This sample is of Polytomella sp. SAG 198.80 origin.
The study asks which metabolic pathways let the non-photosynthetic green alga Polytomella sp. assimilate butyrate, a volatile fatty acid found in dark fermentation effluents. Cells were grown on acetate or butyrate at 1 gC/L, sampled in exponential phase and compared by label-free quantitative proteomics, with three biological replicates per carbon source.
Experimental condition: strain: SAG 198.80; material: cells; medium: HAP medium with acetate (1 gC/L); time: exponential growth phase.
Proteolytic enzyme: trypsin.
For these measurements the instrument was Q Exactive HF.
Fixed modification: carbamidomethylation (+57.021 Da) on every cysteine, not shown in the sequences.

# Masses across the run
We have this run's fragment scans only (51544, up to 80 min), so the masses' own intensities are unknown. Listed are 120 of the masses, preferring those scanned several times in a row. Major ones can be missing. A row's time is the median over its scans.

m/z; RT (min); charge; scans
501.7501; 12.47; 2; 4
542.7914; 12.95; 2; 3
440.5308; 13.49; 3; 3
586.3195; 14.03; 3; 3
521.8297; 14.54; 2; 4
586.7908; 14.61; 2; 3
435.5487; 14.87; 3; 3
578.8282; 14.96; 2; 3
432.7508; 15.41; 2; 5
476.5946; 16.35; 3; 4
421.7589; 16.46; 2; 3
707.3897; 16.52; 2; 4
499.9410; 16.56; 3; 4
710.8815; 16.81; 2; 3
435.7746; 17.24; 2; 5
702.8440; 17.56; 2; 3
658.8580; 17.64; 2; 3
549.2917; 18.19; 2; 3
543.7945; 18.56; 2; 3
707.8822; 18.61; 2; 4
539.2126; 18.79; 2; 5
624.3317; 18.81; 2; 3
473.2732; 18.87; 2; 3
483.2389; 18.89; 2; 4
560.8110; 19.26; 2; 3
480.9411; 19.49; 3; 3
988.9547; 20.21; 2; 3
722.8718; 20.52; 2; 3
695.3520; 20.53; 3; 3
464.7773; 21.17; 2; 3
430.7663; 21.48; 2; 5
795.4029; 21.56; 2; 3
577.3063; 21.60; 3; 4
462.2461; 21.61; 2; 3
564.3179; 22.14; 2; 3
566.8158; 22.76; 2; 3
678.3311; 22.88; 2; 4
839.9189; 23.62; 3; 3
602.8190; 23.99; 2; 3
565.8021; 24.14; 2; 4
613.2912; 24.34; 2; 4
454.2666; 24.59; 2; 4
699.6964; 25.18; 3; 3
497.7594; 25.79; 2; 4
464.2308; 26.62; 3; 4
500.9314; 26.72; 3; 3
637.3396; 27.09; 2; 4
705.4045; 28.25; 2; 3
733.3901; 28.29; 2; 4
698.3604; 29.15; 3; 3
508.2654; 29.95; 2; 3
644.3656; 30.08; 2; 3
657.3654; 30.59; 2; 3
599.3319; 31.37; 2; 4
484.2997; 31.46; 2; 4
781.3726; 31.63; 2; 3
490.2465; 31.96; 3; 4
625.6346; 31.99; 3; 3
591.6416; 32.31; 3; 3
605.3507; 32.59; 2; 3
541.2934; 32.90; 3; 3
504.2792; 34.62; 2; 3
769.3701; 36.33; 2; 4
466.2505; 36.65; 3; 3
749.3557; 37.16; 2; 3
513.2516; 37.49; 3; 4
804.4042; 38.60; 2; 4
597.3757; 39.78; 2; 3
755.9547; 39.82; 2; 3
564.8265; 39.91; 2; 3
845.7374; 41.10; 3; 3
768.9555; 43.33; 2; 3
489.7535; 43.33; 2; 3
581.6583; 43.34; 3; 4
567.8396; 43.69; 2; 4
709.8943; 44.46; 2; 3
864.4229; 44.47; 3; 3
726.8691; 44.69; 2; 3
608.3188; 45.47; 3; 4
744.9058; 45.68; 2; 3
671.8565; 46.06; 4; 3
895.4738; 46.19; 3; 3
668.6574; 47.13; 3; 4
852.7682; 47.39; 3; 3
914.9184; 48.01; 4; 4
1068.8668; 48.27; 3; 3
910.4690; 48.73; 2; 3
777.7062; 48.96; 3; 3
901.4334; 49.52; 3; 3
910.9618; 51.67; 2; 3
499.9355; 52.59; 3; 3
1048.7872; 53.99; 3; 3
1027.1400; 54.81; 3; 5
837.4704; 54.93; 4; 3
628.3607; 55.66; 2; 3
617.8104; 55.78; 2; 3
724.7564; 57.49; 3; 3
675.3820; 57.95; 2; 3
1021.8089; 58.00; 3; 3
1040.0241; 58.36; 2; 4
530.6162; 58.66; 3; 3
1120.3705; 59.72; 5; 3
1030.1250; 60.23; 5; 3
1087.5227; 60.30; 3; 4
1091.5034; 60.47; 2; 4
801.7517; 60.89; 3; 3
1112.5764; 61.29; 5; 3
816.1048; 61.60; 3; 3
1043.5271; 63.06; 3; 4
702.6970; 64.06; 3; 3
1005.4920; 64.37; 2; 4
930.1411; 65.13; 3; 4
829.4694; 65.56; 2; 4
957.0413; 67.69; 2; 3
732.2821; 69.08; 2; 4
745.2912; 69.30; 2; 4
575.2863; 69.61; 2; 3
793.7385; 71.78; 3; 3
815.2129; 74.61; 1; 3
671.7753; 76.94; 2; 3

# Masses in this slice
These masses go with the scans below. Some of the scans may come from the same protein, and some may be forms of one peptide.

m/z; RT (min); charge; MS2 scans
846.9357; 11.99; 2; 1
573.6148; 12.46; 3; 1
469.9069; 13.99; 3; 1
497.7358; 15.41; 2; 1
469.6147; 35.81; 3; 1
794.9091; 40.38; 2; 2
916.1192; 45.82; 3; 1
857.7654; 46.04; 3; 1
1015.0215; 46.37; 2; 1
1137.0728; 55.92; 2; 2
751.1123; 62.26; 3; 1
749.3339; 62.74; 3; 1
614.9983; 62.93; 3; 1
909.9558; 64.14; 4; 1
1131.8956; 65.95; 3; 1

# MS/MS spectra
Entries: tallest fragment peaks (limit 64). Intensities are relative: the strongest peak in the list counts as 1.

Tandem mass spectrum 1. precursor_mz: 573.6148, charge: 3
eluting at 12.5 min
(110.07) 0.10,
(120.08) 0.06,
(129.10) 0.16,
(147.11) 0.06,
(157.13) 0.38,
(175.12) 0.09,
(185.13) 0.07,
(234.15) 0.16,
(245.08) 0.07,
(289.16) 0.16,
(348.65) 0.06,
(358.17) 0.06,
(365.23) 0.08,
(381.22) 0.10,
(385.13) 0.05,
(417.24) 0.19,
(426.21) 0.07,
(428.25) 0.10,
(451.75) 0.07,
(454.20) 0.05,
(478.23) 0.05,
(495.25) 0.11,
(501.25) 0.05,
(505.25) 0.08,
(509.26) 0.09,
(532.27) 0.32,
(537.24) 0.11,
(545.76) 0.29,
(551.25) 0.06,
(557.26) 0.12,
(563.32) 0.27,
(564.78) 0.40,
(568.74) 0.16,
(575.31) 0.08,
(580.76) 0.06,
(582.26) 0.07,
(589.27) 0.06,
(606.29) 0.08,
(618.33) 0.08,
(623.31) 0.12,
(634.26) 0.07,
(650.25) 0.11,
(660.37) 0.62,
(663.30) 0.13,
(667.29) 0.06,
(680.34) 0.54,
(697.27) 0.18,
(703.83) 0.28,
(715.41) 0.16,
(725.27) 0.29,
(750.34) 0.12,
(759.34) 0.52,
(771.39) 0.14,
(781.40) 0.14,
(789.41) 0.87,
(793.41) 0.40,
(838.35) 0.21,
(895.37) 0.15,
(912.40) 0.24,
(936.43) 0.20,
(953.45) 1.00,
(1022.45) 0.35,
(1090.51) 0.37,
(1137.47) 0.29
Peak assignments: y1 at 147.11, y2 at 234.15, y3 at 381.22, y4 at 495.25, y5 at 623.31, y6 at 680.34, y7 at 793.41, y8 at 953.45, y9 at 1090.51, y9(2+) at 545.76, y10(2+) at 589.27, y13(2+) at 703.83, b2 at 185.13, y1-18 at 129.10, y4-17 at 478.23, y5-17 at 606.29, y6-17 at 663.30, y8-17 at 936.43, y9-17(2+) at 537.24, y10-17(2+) at 580.76, y14-17(2+) at 759.34, b10-17 at 1022.45, a2 at 157.13, SHC internal at 385.13, Imm-H at 110.07, Imm-F at 120.08
Plausible peptides:
1) AIQGATSHCLGQNFSK, 0.99

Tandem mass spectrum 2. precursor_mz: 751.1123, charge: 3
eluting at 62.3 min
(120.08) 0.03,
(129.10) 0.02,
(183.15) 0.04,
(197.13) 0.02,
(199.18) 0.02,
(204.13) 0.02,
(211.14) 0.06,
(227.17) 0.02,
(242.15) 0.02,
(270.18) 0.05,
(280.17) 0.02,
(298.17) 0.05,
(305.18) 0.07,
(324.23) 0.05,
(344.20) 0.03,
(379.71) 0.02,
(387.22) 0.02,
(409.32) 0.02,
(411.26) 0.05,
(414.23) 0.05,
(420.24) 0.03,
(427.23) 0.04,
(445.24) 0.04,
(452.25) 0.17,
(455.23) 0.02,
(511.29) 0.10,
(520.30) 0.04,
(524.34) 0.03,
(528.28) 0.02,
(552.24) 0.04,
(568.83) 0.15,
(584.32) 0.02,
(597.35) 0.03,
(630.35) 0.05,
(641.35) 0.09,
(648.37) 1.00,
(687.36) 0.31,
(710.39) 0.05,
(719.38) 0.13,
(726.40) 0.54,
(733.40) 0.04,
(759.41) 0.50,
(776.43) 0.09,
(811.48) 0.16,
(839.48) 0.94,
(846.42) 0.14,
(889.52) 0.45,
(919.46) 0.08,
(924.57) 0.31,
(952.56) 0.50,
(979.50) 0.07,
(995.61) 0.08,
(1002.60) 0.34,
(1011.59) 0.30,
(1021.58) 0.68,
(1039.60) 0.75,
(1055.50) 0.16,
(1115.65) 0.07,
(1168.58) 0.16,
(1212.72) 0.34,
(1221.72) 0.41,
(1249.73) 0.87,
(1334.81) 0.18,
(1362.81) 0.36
Peak assignments: y2 at 204.13, y3 at 305.18, y4 at 452.25, y6 at 648.37, y7 at 776.43, y8 at 889.52, y9 at 1002.60, b3 at 387.22, b5 at 597.35, b6 at 726.40, b7 at 839.48, b7(2+) at 420.24, b8 at 952.56, b9 at 1039.60, b9(2+) at 520.30, b10(2+) at 568.83, b11 at 1249.73, b12 at 1362.81, y1-18 at 129.10, y7-17 at 759.41, y7-18(2+) at 379.71, b9-18 at 1021.58, b9-18(2+) at 511.29, a8 at 924.57, a12 at 1334.81, PL-28 internal at 183.15, PV internal at 197.13, LI-28 internal at 199.18, PL internal at 211.14, LI internal at 227.17, IQ internal at 242.15, ISP-18 internal at 280.17, ISP internal at 298.17, PLL internal at 324.23, PVF internal at 344.20, LISP internal at 411.26, PVFT internal at 445.24, Imm-F at 120.08
Plausible peptides:
1) VMRPLELISPLLIQPVFTGK, 0.99

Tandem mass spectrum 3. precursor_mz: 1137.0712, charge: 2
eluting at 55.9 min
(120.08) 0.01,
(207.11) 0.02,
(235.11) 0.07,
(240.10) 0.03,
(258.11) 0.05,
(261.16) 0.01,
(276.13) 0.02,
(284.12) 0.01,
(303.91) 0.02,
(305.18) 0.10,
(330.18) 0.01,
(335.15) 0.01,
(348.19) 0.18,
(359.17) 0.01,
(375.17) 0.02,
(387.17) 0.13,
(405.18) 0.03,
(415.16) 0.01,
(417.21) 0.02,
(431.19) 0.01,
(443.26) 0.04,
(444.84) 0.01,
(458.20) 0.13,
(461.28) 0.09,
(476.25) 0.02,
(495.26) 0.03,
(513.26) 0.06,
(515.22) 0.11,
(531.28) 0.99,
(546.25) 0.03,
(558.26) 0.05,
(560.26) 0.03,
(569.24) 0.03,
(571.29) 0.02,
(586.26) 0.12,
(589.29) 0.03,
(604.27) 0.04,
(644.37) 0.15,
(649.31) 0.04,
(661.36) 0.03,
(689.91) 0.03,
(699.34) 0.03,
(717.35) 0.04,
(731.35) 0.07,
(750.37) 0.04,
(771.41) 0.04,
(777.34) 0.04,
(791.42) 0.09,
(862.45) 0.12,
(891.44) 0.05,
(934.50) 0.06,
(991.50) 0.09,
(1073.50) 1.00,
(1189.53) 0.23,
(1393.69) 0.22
Peak assignments: y3 at 305.18, y5 at 531.28, y6 at 644.37, y7 at 791.42, y8 at 862.45, y9 at 991.50, b2 at 258.11, b3 at 405.18, b6 at 604.27, b7 at 717.35, y5-18 at 513.26, b2-18 at 240.10, b3-18 at 387.17, b4-18 at 458.20, b5-18 at 515.22, b6-18 at 586.26, b7-18 at 699.34, b13-18 at 1393.69, FI internal at 261.16, QF internal at 276.13, ALY internal at 348.19, Imm-F at 120.08
Plausible peptides:
1) EQFAGALYTTTVEAFIPETGK, 0.99

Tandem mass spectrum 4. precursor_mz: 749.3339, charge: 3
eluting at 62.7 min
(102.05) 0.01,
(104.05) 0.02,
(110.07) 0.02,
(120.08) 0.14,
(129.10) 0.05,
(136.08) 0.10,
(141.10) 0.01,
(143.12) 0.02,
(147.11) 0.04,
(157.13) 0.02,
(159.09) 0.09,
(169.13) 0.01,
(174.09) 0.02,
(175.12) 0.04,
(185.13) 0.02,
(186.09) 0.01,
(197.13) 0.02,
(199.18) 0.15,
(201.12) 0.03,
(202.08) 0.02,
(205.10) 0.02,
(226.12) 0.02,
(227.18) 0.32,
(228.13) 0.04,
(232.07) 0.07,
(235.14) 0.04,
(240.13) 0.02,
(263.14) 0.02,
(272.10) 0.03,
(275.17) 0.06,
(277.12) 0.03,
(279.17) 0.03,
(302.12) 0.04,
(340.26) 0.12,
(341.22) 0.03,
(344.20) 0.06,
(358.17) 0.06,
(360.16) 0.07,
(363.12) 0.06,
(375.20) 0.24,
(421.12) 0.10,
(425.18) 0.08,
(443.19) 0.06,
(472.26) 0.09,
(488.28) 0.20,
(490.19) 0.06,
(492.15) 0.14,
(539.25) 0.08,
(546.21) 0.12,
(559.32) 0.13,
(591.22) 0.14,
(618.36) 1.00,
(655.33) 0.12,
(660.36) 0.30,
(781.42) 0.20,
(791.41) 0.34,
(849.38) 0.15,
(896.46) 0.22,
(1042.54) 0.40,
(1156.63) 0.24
Peak assignments: y1 at 147.11, y3 at 375.20, y4 at 488.28, y5 at 559.32, y6 at 660.36, y7 at 791.41, b2 at 232.07, b3 at 363.12, b4 at 492.15, b5 at 591.22, y1-18 at 129.10, y3-17 at 358.17, MEV internal at 360.16, CME internal at 421.12, Imm-E at 102.05, Imm-M at 104.05, Imm-F at 120.08, Imm-W at 159.09
Plausible peptides:
1) ACMEVVSTWDEFMTAINNK, 0.99
Probably co-isolated: LLLLNFYPFVQK (2+, m/z 747.94): b2 at 227.18, y2 at 275.17, b3 at 340.26, y5 at 618.36, y6 at 781.42, y8 at 1042.54

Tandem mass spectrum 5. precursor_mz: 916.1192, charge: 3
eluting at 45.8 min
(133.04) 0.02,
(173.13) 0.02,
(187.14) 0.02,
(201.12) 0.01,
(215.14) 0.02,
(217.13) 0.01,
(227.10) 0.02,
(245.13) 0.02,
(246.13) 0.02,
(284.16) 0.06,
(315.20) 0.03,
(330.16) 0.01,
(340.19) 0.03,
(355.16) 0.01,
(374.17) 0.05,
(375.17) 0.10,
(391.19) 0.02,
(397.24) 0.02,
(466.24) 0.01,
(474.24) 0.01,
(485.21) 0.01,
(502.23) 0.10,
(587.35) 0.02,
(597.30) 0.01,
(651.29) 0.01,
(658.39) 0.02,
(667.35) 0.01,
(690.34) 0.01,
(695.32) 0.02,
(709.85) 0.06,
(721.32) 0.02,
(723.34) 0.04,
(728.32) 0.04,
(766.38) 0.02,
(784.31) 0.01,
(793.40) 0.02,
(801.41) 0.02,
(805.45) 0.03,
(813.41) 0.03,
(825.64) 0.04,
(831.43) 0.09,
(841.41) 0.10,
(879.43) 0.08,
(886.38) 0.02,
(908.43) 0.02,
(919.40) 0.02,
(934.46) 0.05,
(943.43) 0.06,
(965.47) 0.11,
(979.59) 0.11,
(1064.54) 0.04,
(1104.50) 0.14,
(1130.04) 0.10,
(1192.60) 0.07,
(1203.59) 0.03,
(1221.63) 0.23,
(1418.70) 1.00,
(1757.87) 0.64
Peak assignments: y3 at 315.20, y6 at 587.35, y7 at 658.39, y8 at 805.45, y9 at 965.47, y10 at 1064.54, y12 at 1192.60, y14 at 1418.70, y14(2+) at 709.85, y15(2+) at 766.38, y17 at 1757.87, y17(2+) at 879.43, y21(2+) at 1130.04, b2 at 215.14, b3 at 375.17, y2-17 at 201.12, y9-18(2+) at 474.24, y18-18(2+) at 934.46, a2 at 187.14, PF-28 internal at 217.13, PE internal at 227.10, PF internal at 245.13, PEL internal at 340.19, EQP internal at 355.16, PFE internal at 374.17, PFEQ internal at 502.23, PFEQPE internal at 728.32, Imm-C(cam) at 133.04
Plausible peptides:
1) TLCIPFEQPELPEGAVCFASGKPAK, 0.99

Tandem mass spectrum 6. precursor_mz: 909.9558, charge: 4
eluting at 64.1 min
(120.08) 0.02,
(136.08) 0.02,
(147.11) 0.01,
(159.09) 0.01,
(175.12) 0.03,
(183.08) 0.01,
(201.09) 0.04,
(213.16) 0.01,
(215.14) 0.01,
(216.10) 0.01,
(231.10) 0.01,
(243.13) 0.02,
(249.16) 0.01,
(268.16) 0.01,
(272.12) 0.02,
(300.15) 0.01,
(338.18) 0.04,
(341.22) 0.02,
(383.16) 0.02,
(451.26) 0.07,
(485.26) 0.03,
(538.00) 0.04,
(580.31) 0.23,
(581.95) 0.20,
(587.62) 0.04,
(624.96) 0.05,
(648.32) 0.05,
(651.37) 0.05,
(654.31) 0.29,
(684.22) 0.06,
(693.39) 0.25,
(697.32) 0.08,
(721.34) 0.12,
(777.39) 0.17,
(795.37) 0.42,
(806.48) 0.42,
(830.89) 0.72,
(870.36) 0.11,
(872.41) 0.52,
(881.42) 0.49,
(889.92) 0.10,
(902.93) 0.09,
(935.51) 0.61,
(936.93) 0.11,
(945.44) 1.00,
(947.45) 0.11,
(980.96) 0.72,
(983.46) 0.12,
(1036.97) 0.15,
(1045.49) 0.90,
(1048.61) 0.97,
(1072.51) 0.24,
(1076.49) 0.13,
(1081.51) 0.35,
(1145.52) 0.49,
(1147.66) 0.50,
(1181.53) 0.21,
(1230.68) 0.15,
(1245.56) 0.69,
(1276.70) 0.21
Peak assignments: y1 at 175.12, y2 at 338.18, y3 at 451.26, y4 at 580.31, y5 at 693.39, y6 at 806.48, y7 at 935.51, y8 at 1048.61, y9 at 1147.66, y10 at 1276.70, b7 at 947.45, b8 at 1076.49, b13(2+) at 795.37, b14(2+) at 830.89, b15(2+) at 881.42, b16(2+) at 945.44, b17(2+) at 980.96, b17(3+) at 654.31, b18(2+) at 1045.49, b18(3+) at 697.32, b20(2+) at 1145.52, b22(2+) at 1245.56, b15-18(2+) at 872.41, b16-17(2+) at 936.93, b18-17(2+) at 1036.97, b19-17(2+) at 1072.51, AE-18 internal at 183.08, AE internal at 201.09, VL internal at 213.16, LE-28 internal at 215.14, LE internal at 243.13, AEA internal at 272.12, AEV internal at 300.15, Imm-F at 120.08, Imm-Y at 136.08, Imm-W at 159.09
Plausible peptides:
1) SREFLWQEGHTAFATQAEAEAEVLEILELYR, 0.99

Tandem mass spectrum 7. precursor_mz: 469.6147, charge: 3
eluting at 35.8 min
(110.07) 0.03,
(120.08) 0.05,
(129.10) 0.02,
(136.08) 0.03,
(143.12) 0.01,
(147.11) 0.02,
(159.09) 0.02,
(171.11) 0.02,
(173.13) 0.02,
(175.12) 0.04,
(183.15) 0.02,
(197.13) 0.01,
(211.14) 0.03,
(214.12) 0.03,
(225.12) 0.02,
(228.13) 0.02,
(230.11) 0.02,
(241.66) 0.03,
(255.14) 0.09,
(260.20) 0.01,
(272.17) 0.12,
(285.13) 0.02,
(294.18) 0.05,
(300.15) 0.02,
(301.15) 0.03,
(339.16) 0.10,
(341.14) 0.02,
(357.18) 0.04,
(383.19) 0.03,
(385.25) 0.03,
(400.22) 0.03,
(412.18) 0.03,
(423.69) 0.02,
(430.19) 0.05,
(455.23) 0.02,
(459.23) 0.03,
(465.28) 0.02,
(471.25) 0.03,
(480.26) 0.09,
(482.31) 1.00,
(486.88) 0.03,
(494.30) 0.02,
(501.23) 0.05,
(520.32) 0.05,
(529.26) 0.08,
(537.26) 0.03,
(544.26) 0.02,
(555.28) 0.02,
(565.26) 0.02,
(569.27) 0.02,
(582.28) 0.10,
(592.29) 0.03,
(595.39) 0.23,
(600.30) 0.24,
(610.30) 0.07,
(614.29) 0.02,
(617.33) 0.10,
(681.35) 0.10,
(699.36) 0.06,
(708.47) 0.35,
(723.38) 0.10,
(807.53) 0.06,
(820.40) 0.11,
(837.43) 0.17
Peak assignments: y1 at 175.12, y2 at 272.17, y3 at 385.25, y4 at 482.31, y4(2+) at 241.66, y5 at 595.39, y6 at 708.47, y7 at 807.53, b2 at 171.11, b3 at 300.15, b5 at 529.26, b6 at 600.30, b7 at 699.36, y2-17 at 255.14, y4-17 at 465.28, b4-18 at 383.19, b6-18 at 582.28, b7-18 at 681.35, a2 at 143.12, IP-28 internal at 183.15, IP internal at 211.14, TQ internal at 230.11, TQA internal at 301.15, TQAV internal at 400.22
Plausible peptides:
1) VAETQAVIIPIPR, 0.99

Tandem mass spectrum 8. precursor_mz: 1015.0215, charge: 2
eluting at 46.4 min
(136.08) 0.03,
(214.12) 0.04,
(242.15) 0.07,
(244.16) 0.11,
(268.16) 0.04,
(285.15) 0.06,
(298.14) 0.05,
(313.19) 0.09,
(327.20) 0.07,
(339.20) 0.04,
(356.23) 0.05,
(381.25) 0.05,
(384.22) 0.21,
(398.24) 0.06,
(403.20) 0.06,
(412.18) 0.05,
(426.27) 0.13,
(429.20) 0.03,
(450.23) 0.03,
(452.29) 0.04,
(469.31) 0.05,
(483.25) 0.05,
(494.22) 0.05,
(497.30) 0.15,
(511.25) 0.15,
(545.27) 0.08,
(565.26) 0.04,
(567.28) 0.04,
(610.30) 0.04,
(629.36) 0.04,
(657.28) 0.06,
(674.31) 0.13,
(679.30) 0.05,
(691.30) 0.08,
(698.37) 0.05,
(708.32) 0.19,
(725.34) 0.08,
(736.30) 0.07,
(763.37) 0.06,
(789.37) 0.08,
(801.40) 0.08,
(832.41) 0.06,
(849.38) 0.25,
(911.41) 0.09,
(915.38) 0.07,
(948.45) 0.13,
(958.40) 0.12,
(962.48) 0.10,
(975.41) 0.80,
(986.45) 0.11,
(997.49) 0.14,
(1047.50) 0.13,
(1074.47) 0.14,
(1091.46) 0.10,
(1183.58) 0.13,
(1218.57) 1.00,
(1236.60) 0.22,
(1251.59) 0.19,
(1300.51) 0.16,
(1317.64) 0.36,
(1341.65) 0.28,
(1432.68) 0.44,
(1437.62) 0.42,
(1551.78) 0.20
Peak assignments: y2 at 244.16, y4 at 545.27, y5 at 708.32, y10 at 1218.57, y11 at 1317.64, y12 at 1432.68, b3 at 242.15, b4 at 313.19, b5 at 384.22, b6 at 497.30, y5-17 at 691.30, a5 at 356.23, a6 at 469.31, AAA internal at 214.12, ANV internal at 285.15, PEA internal at 298.14, AAAL internal at 327.20, PEAN internal at 412.18, PEANV internal at 511.25, PEANVY internal at 674.31, Imm-Y at 136.08
Plausible peptides:
1) AVAAALVDVPEANVYWDPK selected as M+1, 0.99

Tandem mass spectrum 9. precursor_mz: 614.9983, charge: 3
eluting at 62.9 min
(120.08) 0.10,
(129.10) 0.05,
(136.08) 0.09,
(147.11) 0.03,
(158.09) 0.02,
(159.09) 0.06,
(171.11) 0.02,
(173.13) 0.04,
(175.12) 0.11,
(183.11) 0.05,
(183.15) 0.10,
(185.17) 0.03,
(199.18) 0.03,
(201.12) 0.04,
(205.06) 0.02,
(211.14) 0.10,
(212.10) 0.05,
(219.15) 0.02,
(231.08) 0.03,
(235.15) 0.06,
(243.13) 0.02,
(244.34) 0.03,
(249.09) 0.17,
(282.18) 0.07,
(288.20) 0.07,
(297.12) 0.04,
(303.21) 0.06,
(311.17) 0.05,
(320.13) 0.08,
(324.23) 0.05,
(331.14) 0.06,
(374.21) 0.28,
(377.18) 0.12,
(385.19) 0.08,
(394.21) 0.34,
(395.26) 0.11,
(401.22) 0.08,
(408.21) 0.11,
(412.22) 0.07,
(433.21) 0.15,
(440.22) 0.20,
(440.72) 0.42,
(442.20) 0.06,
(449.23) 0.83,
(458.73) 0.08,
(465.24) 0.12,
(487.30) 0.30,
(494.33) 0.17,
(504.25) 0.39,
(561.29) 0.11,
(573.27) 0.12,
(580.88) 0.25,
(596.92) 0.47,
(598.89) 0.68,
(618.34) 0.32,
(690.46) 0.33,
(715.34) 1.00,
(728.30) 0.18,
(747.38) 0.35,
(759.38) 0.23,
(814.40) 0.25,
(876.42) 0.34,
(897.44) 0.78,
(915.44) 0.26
Peak assignments: y1 at 175.12, y4 at 374.21, y5 at 487.30, y6 at 618.34, y7 at 747.38, y8 at 876.42, b2 at 211.14, b3 at 282.18, b4 at 395.26, y1-17 at 158.09, b7-18 at 690.46, a2 at 183.15, PALLV internal at 494.33
Plausible peptides:
1) IPALLVTMQEEMLGAAR, 0.98

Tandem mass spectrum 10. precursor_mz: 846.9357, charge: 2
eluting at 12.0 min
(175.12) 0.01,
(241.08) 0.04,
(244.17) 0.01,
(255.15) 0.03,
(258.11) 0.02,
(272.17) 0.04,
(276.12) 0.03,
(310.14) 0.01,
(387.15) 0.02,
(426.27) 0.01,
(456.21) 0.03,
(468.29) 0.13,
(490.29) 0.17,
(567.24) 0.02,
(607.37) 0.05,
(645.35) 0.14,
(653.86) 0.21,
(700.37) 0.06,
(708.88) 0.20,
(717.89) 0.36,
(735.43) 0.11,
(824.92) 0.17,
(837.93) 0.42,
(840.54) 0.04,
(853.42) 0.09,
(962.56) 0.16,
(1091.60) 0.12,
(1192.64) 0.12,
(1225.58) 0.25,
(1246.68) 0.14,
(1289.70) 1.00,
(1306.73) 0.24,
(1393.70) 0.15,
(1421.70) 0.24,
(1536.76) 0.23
Peak assignments: y1 at 175.12, y2 at 272.17, y4 at 468.29, y7(2+) at 426.27, y8(2+) at 490.29, y11 at 1306.73, y11(2+) at 653.86, y12(2+) at 717.89, b3 at 387.15, b10 at 1225.58, b12 at 1421.70, y2-17 at 255.15, y5-17 at 607.37, y6-17 at 735.43, y8-17 at 962.56, y9-17 at 1091.60, y10-17 at 1192.64, y11-17 at 1289.70, y11-17(2+) at 645.35, y12-18(2+) at 708.88, b2-18 at 241.08, b5-18 at 567.24, precursor-18(2+) at 837.93, EQ internal at 258.11, EQPT internal at 456.21
Plausible peptides:
1) [Acetyl]-SEQPTEQVQRPVPR, 0.99

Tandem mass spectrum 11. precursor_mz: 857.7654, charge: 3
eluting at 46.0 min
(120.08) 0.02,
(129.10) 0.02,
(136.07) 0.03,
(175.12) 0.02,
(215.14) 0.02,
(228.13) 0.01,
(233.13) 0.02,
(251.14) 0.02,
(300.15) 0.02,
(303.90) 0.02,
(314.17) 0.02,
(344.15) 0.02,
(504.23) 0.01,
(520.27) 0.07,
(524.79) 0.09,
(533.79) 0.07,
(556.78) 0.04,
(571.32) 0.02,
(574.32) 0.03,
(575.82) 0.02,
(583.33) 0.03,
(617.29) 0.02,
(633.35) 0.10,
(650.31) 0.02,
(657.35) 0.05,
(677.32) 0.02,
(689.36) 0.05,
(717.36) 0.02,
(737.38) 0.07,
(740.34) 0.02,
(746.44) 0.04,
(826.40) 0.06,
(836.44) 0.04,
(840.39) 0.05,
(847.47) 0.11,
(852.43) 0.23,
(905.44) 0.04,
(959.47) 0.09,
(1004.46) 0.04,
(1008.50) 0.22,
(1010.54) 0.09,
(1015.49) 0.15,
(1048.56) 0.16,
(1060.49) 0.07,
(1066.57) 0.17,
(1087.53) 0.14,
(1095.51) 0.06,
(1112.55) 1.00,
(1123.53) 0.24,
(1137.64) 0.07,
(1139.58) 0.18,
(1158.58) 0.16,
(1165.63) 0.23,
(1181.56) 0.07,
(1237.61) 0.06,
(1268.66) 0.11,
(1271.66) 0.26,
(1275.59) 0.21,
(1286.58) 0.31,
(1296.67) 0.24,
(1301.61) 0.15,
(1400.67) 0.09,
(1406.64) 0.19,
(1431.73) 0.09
Peak assignments: y1 at 175.12, y6 at 852.43, y7 at 1015.49, y8 at 1112.55, y8(2+) at 556.78, y10 at 1406.64, y20(2+) at 1237.61, b10(2+) at 533.79, b11(2+) at 583.33, y8-17 at 1095.51, b10-18 at 1048.56, b10-18(2+) at 524.79, b11-18(2+) at 574.32, Imm-Y at 136.07
Plausible peptides:
1) PIAIRPTSETVMYPYYSQWIR, 0.90

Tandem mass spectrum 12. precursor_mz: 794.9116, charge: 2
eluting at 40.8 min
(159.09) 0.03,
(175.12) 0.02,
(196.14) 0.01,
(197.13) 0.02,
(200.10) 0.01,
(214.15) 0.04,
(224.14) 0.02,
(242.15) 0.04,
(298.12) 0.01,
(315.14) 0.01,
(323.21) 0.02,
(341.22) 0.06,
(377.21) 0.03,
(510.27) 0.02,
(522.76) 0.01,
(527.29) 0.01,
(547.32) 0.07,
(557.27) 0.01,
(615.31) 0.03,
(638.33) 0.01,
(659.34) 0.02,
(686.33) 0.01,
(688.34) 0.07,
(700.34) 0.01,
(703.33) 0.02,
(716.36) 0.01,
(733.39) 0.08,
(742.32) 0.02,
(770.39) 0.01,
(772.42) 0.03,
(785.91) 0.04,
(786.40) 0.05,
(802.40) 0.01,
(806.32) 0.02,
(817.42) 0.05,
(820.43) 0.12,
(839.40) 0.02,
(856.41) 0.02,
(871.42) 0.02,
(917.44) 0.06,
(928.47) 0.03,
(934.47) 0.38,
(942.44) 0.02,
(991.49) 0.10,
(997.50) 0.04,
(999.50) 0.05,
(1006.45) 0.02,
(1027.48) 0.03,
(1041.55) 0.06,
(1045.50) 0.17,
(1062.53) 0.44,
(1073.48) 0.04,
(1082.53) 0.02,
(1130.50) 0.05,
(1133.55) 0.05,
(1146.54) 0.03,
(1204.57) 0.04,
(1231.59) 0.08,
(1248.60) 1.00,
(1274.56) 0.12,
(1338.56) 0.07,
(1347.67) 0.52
Peak assignments: y1 at 175.12, y3 at 377.21, y5 at 547.32, y6 at 733.39, y7 at 820.43, y8 at 934.47, y9 at 1062.53, y10 at 1248.60, y11 at 1347.67, b2 at 242.15, b3 at 341.22, b4 at 527.29, y8-17 at 917.44, y9-17 at 1045.50, y9-18(2+) at 522.76, y10-17 at 1231.59, b2-18 at 224.14, b3-18 at 323.21, b4-17 at 510.27, b5-17 at 638.33, b7-17 at 839.40, a2 at 214.15, precursor-18(2+) at 785.91, precursor-17(2+) at 786.40, WQ internal at 315.14, Imm-W at 159.09
Plausible peptides:
1) QLVWQNSWGITTR, 0.99

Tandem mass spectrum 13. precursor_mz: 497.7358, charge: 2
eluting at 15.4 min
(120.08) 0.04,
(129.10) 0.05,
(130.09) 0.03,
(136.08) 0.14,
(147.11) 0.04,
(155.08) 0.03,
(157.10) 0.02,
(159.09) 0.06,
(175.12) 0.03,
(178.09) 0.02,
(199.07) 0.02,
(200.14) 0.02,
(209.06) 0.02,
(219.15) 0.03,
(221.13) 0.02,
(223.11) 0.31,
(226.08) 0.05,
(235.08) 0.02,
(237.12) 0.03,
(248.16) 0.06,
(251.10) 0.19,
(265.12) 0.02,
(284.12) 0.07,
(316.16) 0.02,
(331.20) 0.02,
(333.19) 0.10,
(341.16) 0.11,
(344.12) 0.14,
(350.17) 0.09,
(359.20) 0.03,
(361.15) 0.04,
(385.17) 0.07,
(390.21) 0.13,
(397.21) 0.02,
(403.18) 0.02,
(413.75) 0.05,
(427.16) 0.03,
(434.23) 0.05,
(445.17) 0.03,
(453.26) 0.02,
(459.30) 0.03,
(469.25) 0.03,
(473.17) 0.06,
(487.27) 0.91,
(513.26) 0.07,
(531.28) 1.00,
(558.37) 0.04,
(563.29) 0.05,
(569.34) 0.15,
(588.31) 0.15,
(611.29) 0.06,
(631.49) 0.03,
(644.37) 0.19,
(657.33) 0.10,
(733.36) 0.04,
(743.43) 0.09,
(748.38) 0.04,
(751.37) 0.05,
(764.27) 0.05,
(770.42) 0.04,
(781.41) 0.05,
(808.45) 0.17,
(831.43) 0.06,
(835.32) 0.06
Peak assignments: y1 at 147.11, y2 at 333.19, y3 at 390.21, y4 at 487.27, y5 at 588.31, y6 at 751.37, y1-18 at 129.10, y1-17 at 130.09, y2-17 at 316.16, y4-18 at 469.25, y6-18 at 733.36, b2-18 at 226.08, PGW internal at 341.16, Imm-Y at 136.08, Imm-W at 159.09
Plausible peptides:
1) ENYTPGWK, 0.99

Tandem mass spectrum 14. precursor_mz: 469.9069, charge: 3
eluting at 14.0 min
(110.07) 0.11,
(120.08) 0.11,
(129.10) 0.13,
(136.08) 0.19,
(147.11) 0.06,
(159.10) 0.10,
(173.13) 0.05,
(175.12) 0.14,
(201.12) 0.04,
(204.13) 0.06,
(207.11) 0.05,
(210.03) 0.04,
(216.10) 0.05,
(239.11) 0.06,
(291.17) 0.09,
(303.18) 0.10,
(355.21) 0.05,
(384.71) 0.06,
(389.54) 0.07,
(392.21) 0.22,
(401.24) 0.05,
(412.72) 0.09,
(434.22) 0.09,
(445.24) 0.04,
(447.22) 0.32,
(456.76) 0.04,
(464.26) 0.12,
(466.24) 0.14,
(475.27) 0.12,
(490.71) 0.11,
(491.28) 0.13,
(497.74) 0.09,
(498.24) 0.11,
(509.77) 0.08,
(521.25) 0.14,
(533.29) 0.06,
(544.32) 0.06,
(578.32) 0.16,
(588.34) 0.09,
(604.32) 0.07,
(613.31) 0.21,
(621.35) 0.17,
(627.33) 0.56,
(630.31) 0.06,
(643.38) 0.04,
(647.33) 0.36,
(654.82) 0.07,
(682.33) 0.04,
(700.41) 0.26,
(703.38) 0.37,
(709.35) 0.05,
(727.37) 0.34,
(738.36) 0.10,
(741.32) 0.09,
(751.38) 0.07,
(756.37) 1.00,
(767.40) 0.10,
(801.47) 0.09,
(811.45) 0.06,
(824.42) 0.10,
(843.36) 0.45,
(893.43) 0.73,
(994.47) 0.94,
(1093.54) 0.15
Peak assignments: y1 at 175.12, y4 at 464.26, y5 at 627.33, y6 at 756.37, y7 at 893.43, y7(2+) at 447.22, y8 at 994.47, y8(2+) at 497.74, y9 at 1093.54, y11(2+) at 654.82, y6-18 at 738.36, TV-28 internal at 173.13, TV internal at 201.12, NT internal at 216.10, TH internal at 239.11, Imm-H at 110.07, Imm-F at 120.08, Imm-Y at 136.08, y8(2+) isotope at 498.24
Plausible peptides:
1) VNTVTHEYAFAR, 0.98

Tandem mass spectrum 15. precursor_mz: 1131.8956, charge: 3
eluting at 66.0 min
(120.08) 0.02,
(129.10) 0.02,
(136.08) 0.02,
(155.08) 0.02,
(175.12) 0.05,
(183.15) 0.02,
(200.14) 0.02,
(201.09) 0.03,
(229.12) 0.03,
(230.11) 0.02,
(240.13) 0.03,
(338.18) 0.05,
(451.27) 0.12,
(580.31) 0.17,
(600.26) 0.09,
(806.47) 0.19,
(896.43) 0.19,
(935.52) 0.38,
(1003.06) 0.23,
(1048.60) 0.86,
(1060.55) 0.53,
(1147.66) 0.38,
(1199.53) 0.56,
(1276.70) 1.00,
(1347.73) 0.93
Relative to scan 6, this peptide measures about 243.13 Da lighter. The peaks in common include scan 6's y2, y3, y4, y6, y7, y8, y9 and y10.
Peak assignments: y1 at 175.12, y2 at 338.18, y3 at 451.27, y4 at 580.31, y6 at 806.47, y7 at 935.52, y8 at 1048.60, y9 at 1147.66, y10 at 1276.70, y11 at 1347.73, b10 at 1199.53, AE internal at 201.09, EV internal at 229.12, TQ internal at 230.11, Imm-F at 120.08, Imm-Y at 136.08
Plausible peptides:
1) EFLWQEGHTAFATQAEAEAEVLEILELYR, 0.90

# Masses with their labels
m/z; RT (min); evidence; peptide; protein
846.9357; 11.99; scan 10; [Acetyl]-SEQPTEQVQRPVPR; Uncharacterized protein (A0A7S0VD87)
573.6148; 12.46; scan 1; AIQGATSHCLGQNFSK; proline--tRNA ligase (A0A7S0V630)
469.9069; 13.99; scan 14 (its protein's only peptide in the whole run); VNTVTHEYAFAR; Uncharacterized protein (A0A7S0YK07) (rests on one peptide)
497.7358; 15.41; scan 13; ENYTPGWK; proline--tRNA ligase (A0A7S0V630)
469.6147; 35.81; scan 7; VAETQAVIIPIPR; proline--tRNA ligase (A0A7S0V630)
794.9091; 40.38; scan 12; QLVWQNSWGITTR; proline--tRNA ligase (A0A7S0V630)
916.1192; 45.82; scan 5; TLCIPFEQPELPEGAVCFASGKPAK; proline--tRNA ligase (A0A7S0V630)
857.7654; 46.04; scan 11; PIAIRPTSETVMYPYYSQWIR; proline--tRNA ligase (A0A7S0V630)
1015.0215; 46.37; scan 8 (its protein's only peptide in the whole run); AVAAALVDVPEANVYWDPK selected as M+1; 2-oxoacid dehydrogenase acyltransferase catalytic domain-containing protein (A0A7S0VF04) (rests on one peptide)
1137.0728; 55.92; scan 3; EQFAGALYTTTVEAFIPETGK; proline--tRNA ligase (A0A7S0V630)
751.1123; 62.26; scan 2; VMRPLELISPLLIQPVFTGK; Peroxisomal membrane protein 11C (A0A7S0US10)
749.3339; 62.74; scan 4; ACMEVVSTWDEFMTAINNK; proline--tRNA ligase (A0A7S0V630)
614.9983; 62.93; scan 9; IPALLVTMQEEMLGAAR; proline--tRNA ligase (A0A7S0V630)
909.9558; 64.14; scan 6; SREFLWQEGHTAFATQAEAEAEVLEILELYR; proline--tRNA ligase (A0A7S0V630)
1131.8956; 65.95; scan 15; EFLWQEGHTAFATQAEAEAEVLEILELYR; proline--tRNA ligase (A0A7S0V630)

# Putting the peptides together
- Scans 1, 3, 4, 5, 6, 7, 9, 11, 12, 13 and 15: 11 peptides of proline--tRNA ligase (PPAR00522_LOCUS13605, A0A7S0V630, Polytomella parva). These scans cover residues 161-181, 210-240, 260-296, 310-322, 343-355, 390-397, 444-460, 465-483 and 514-538 of its 547 residues.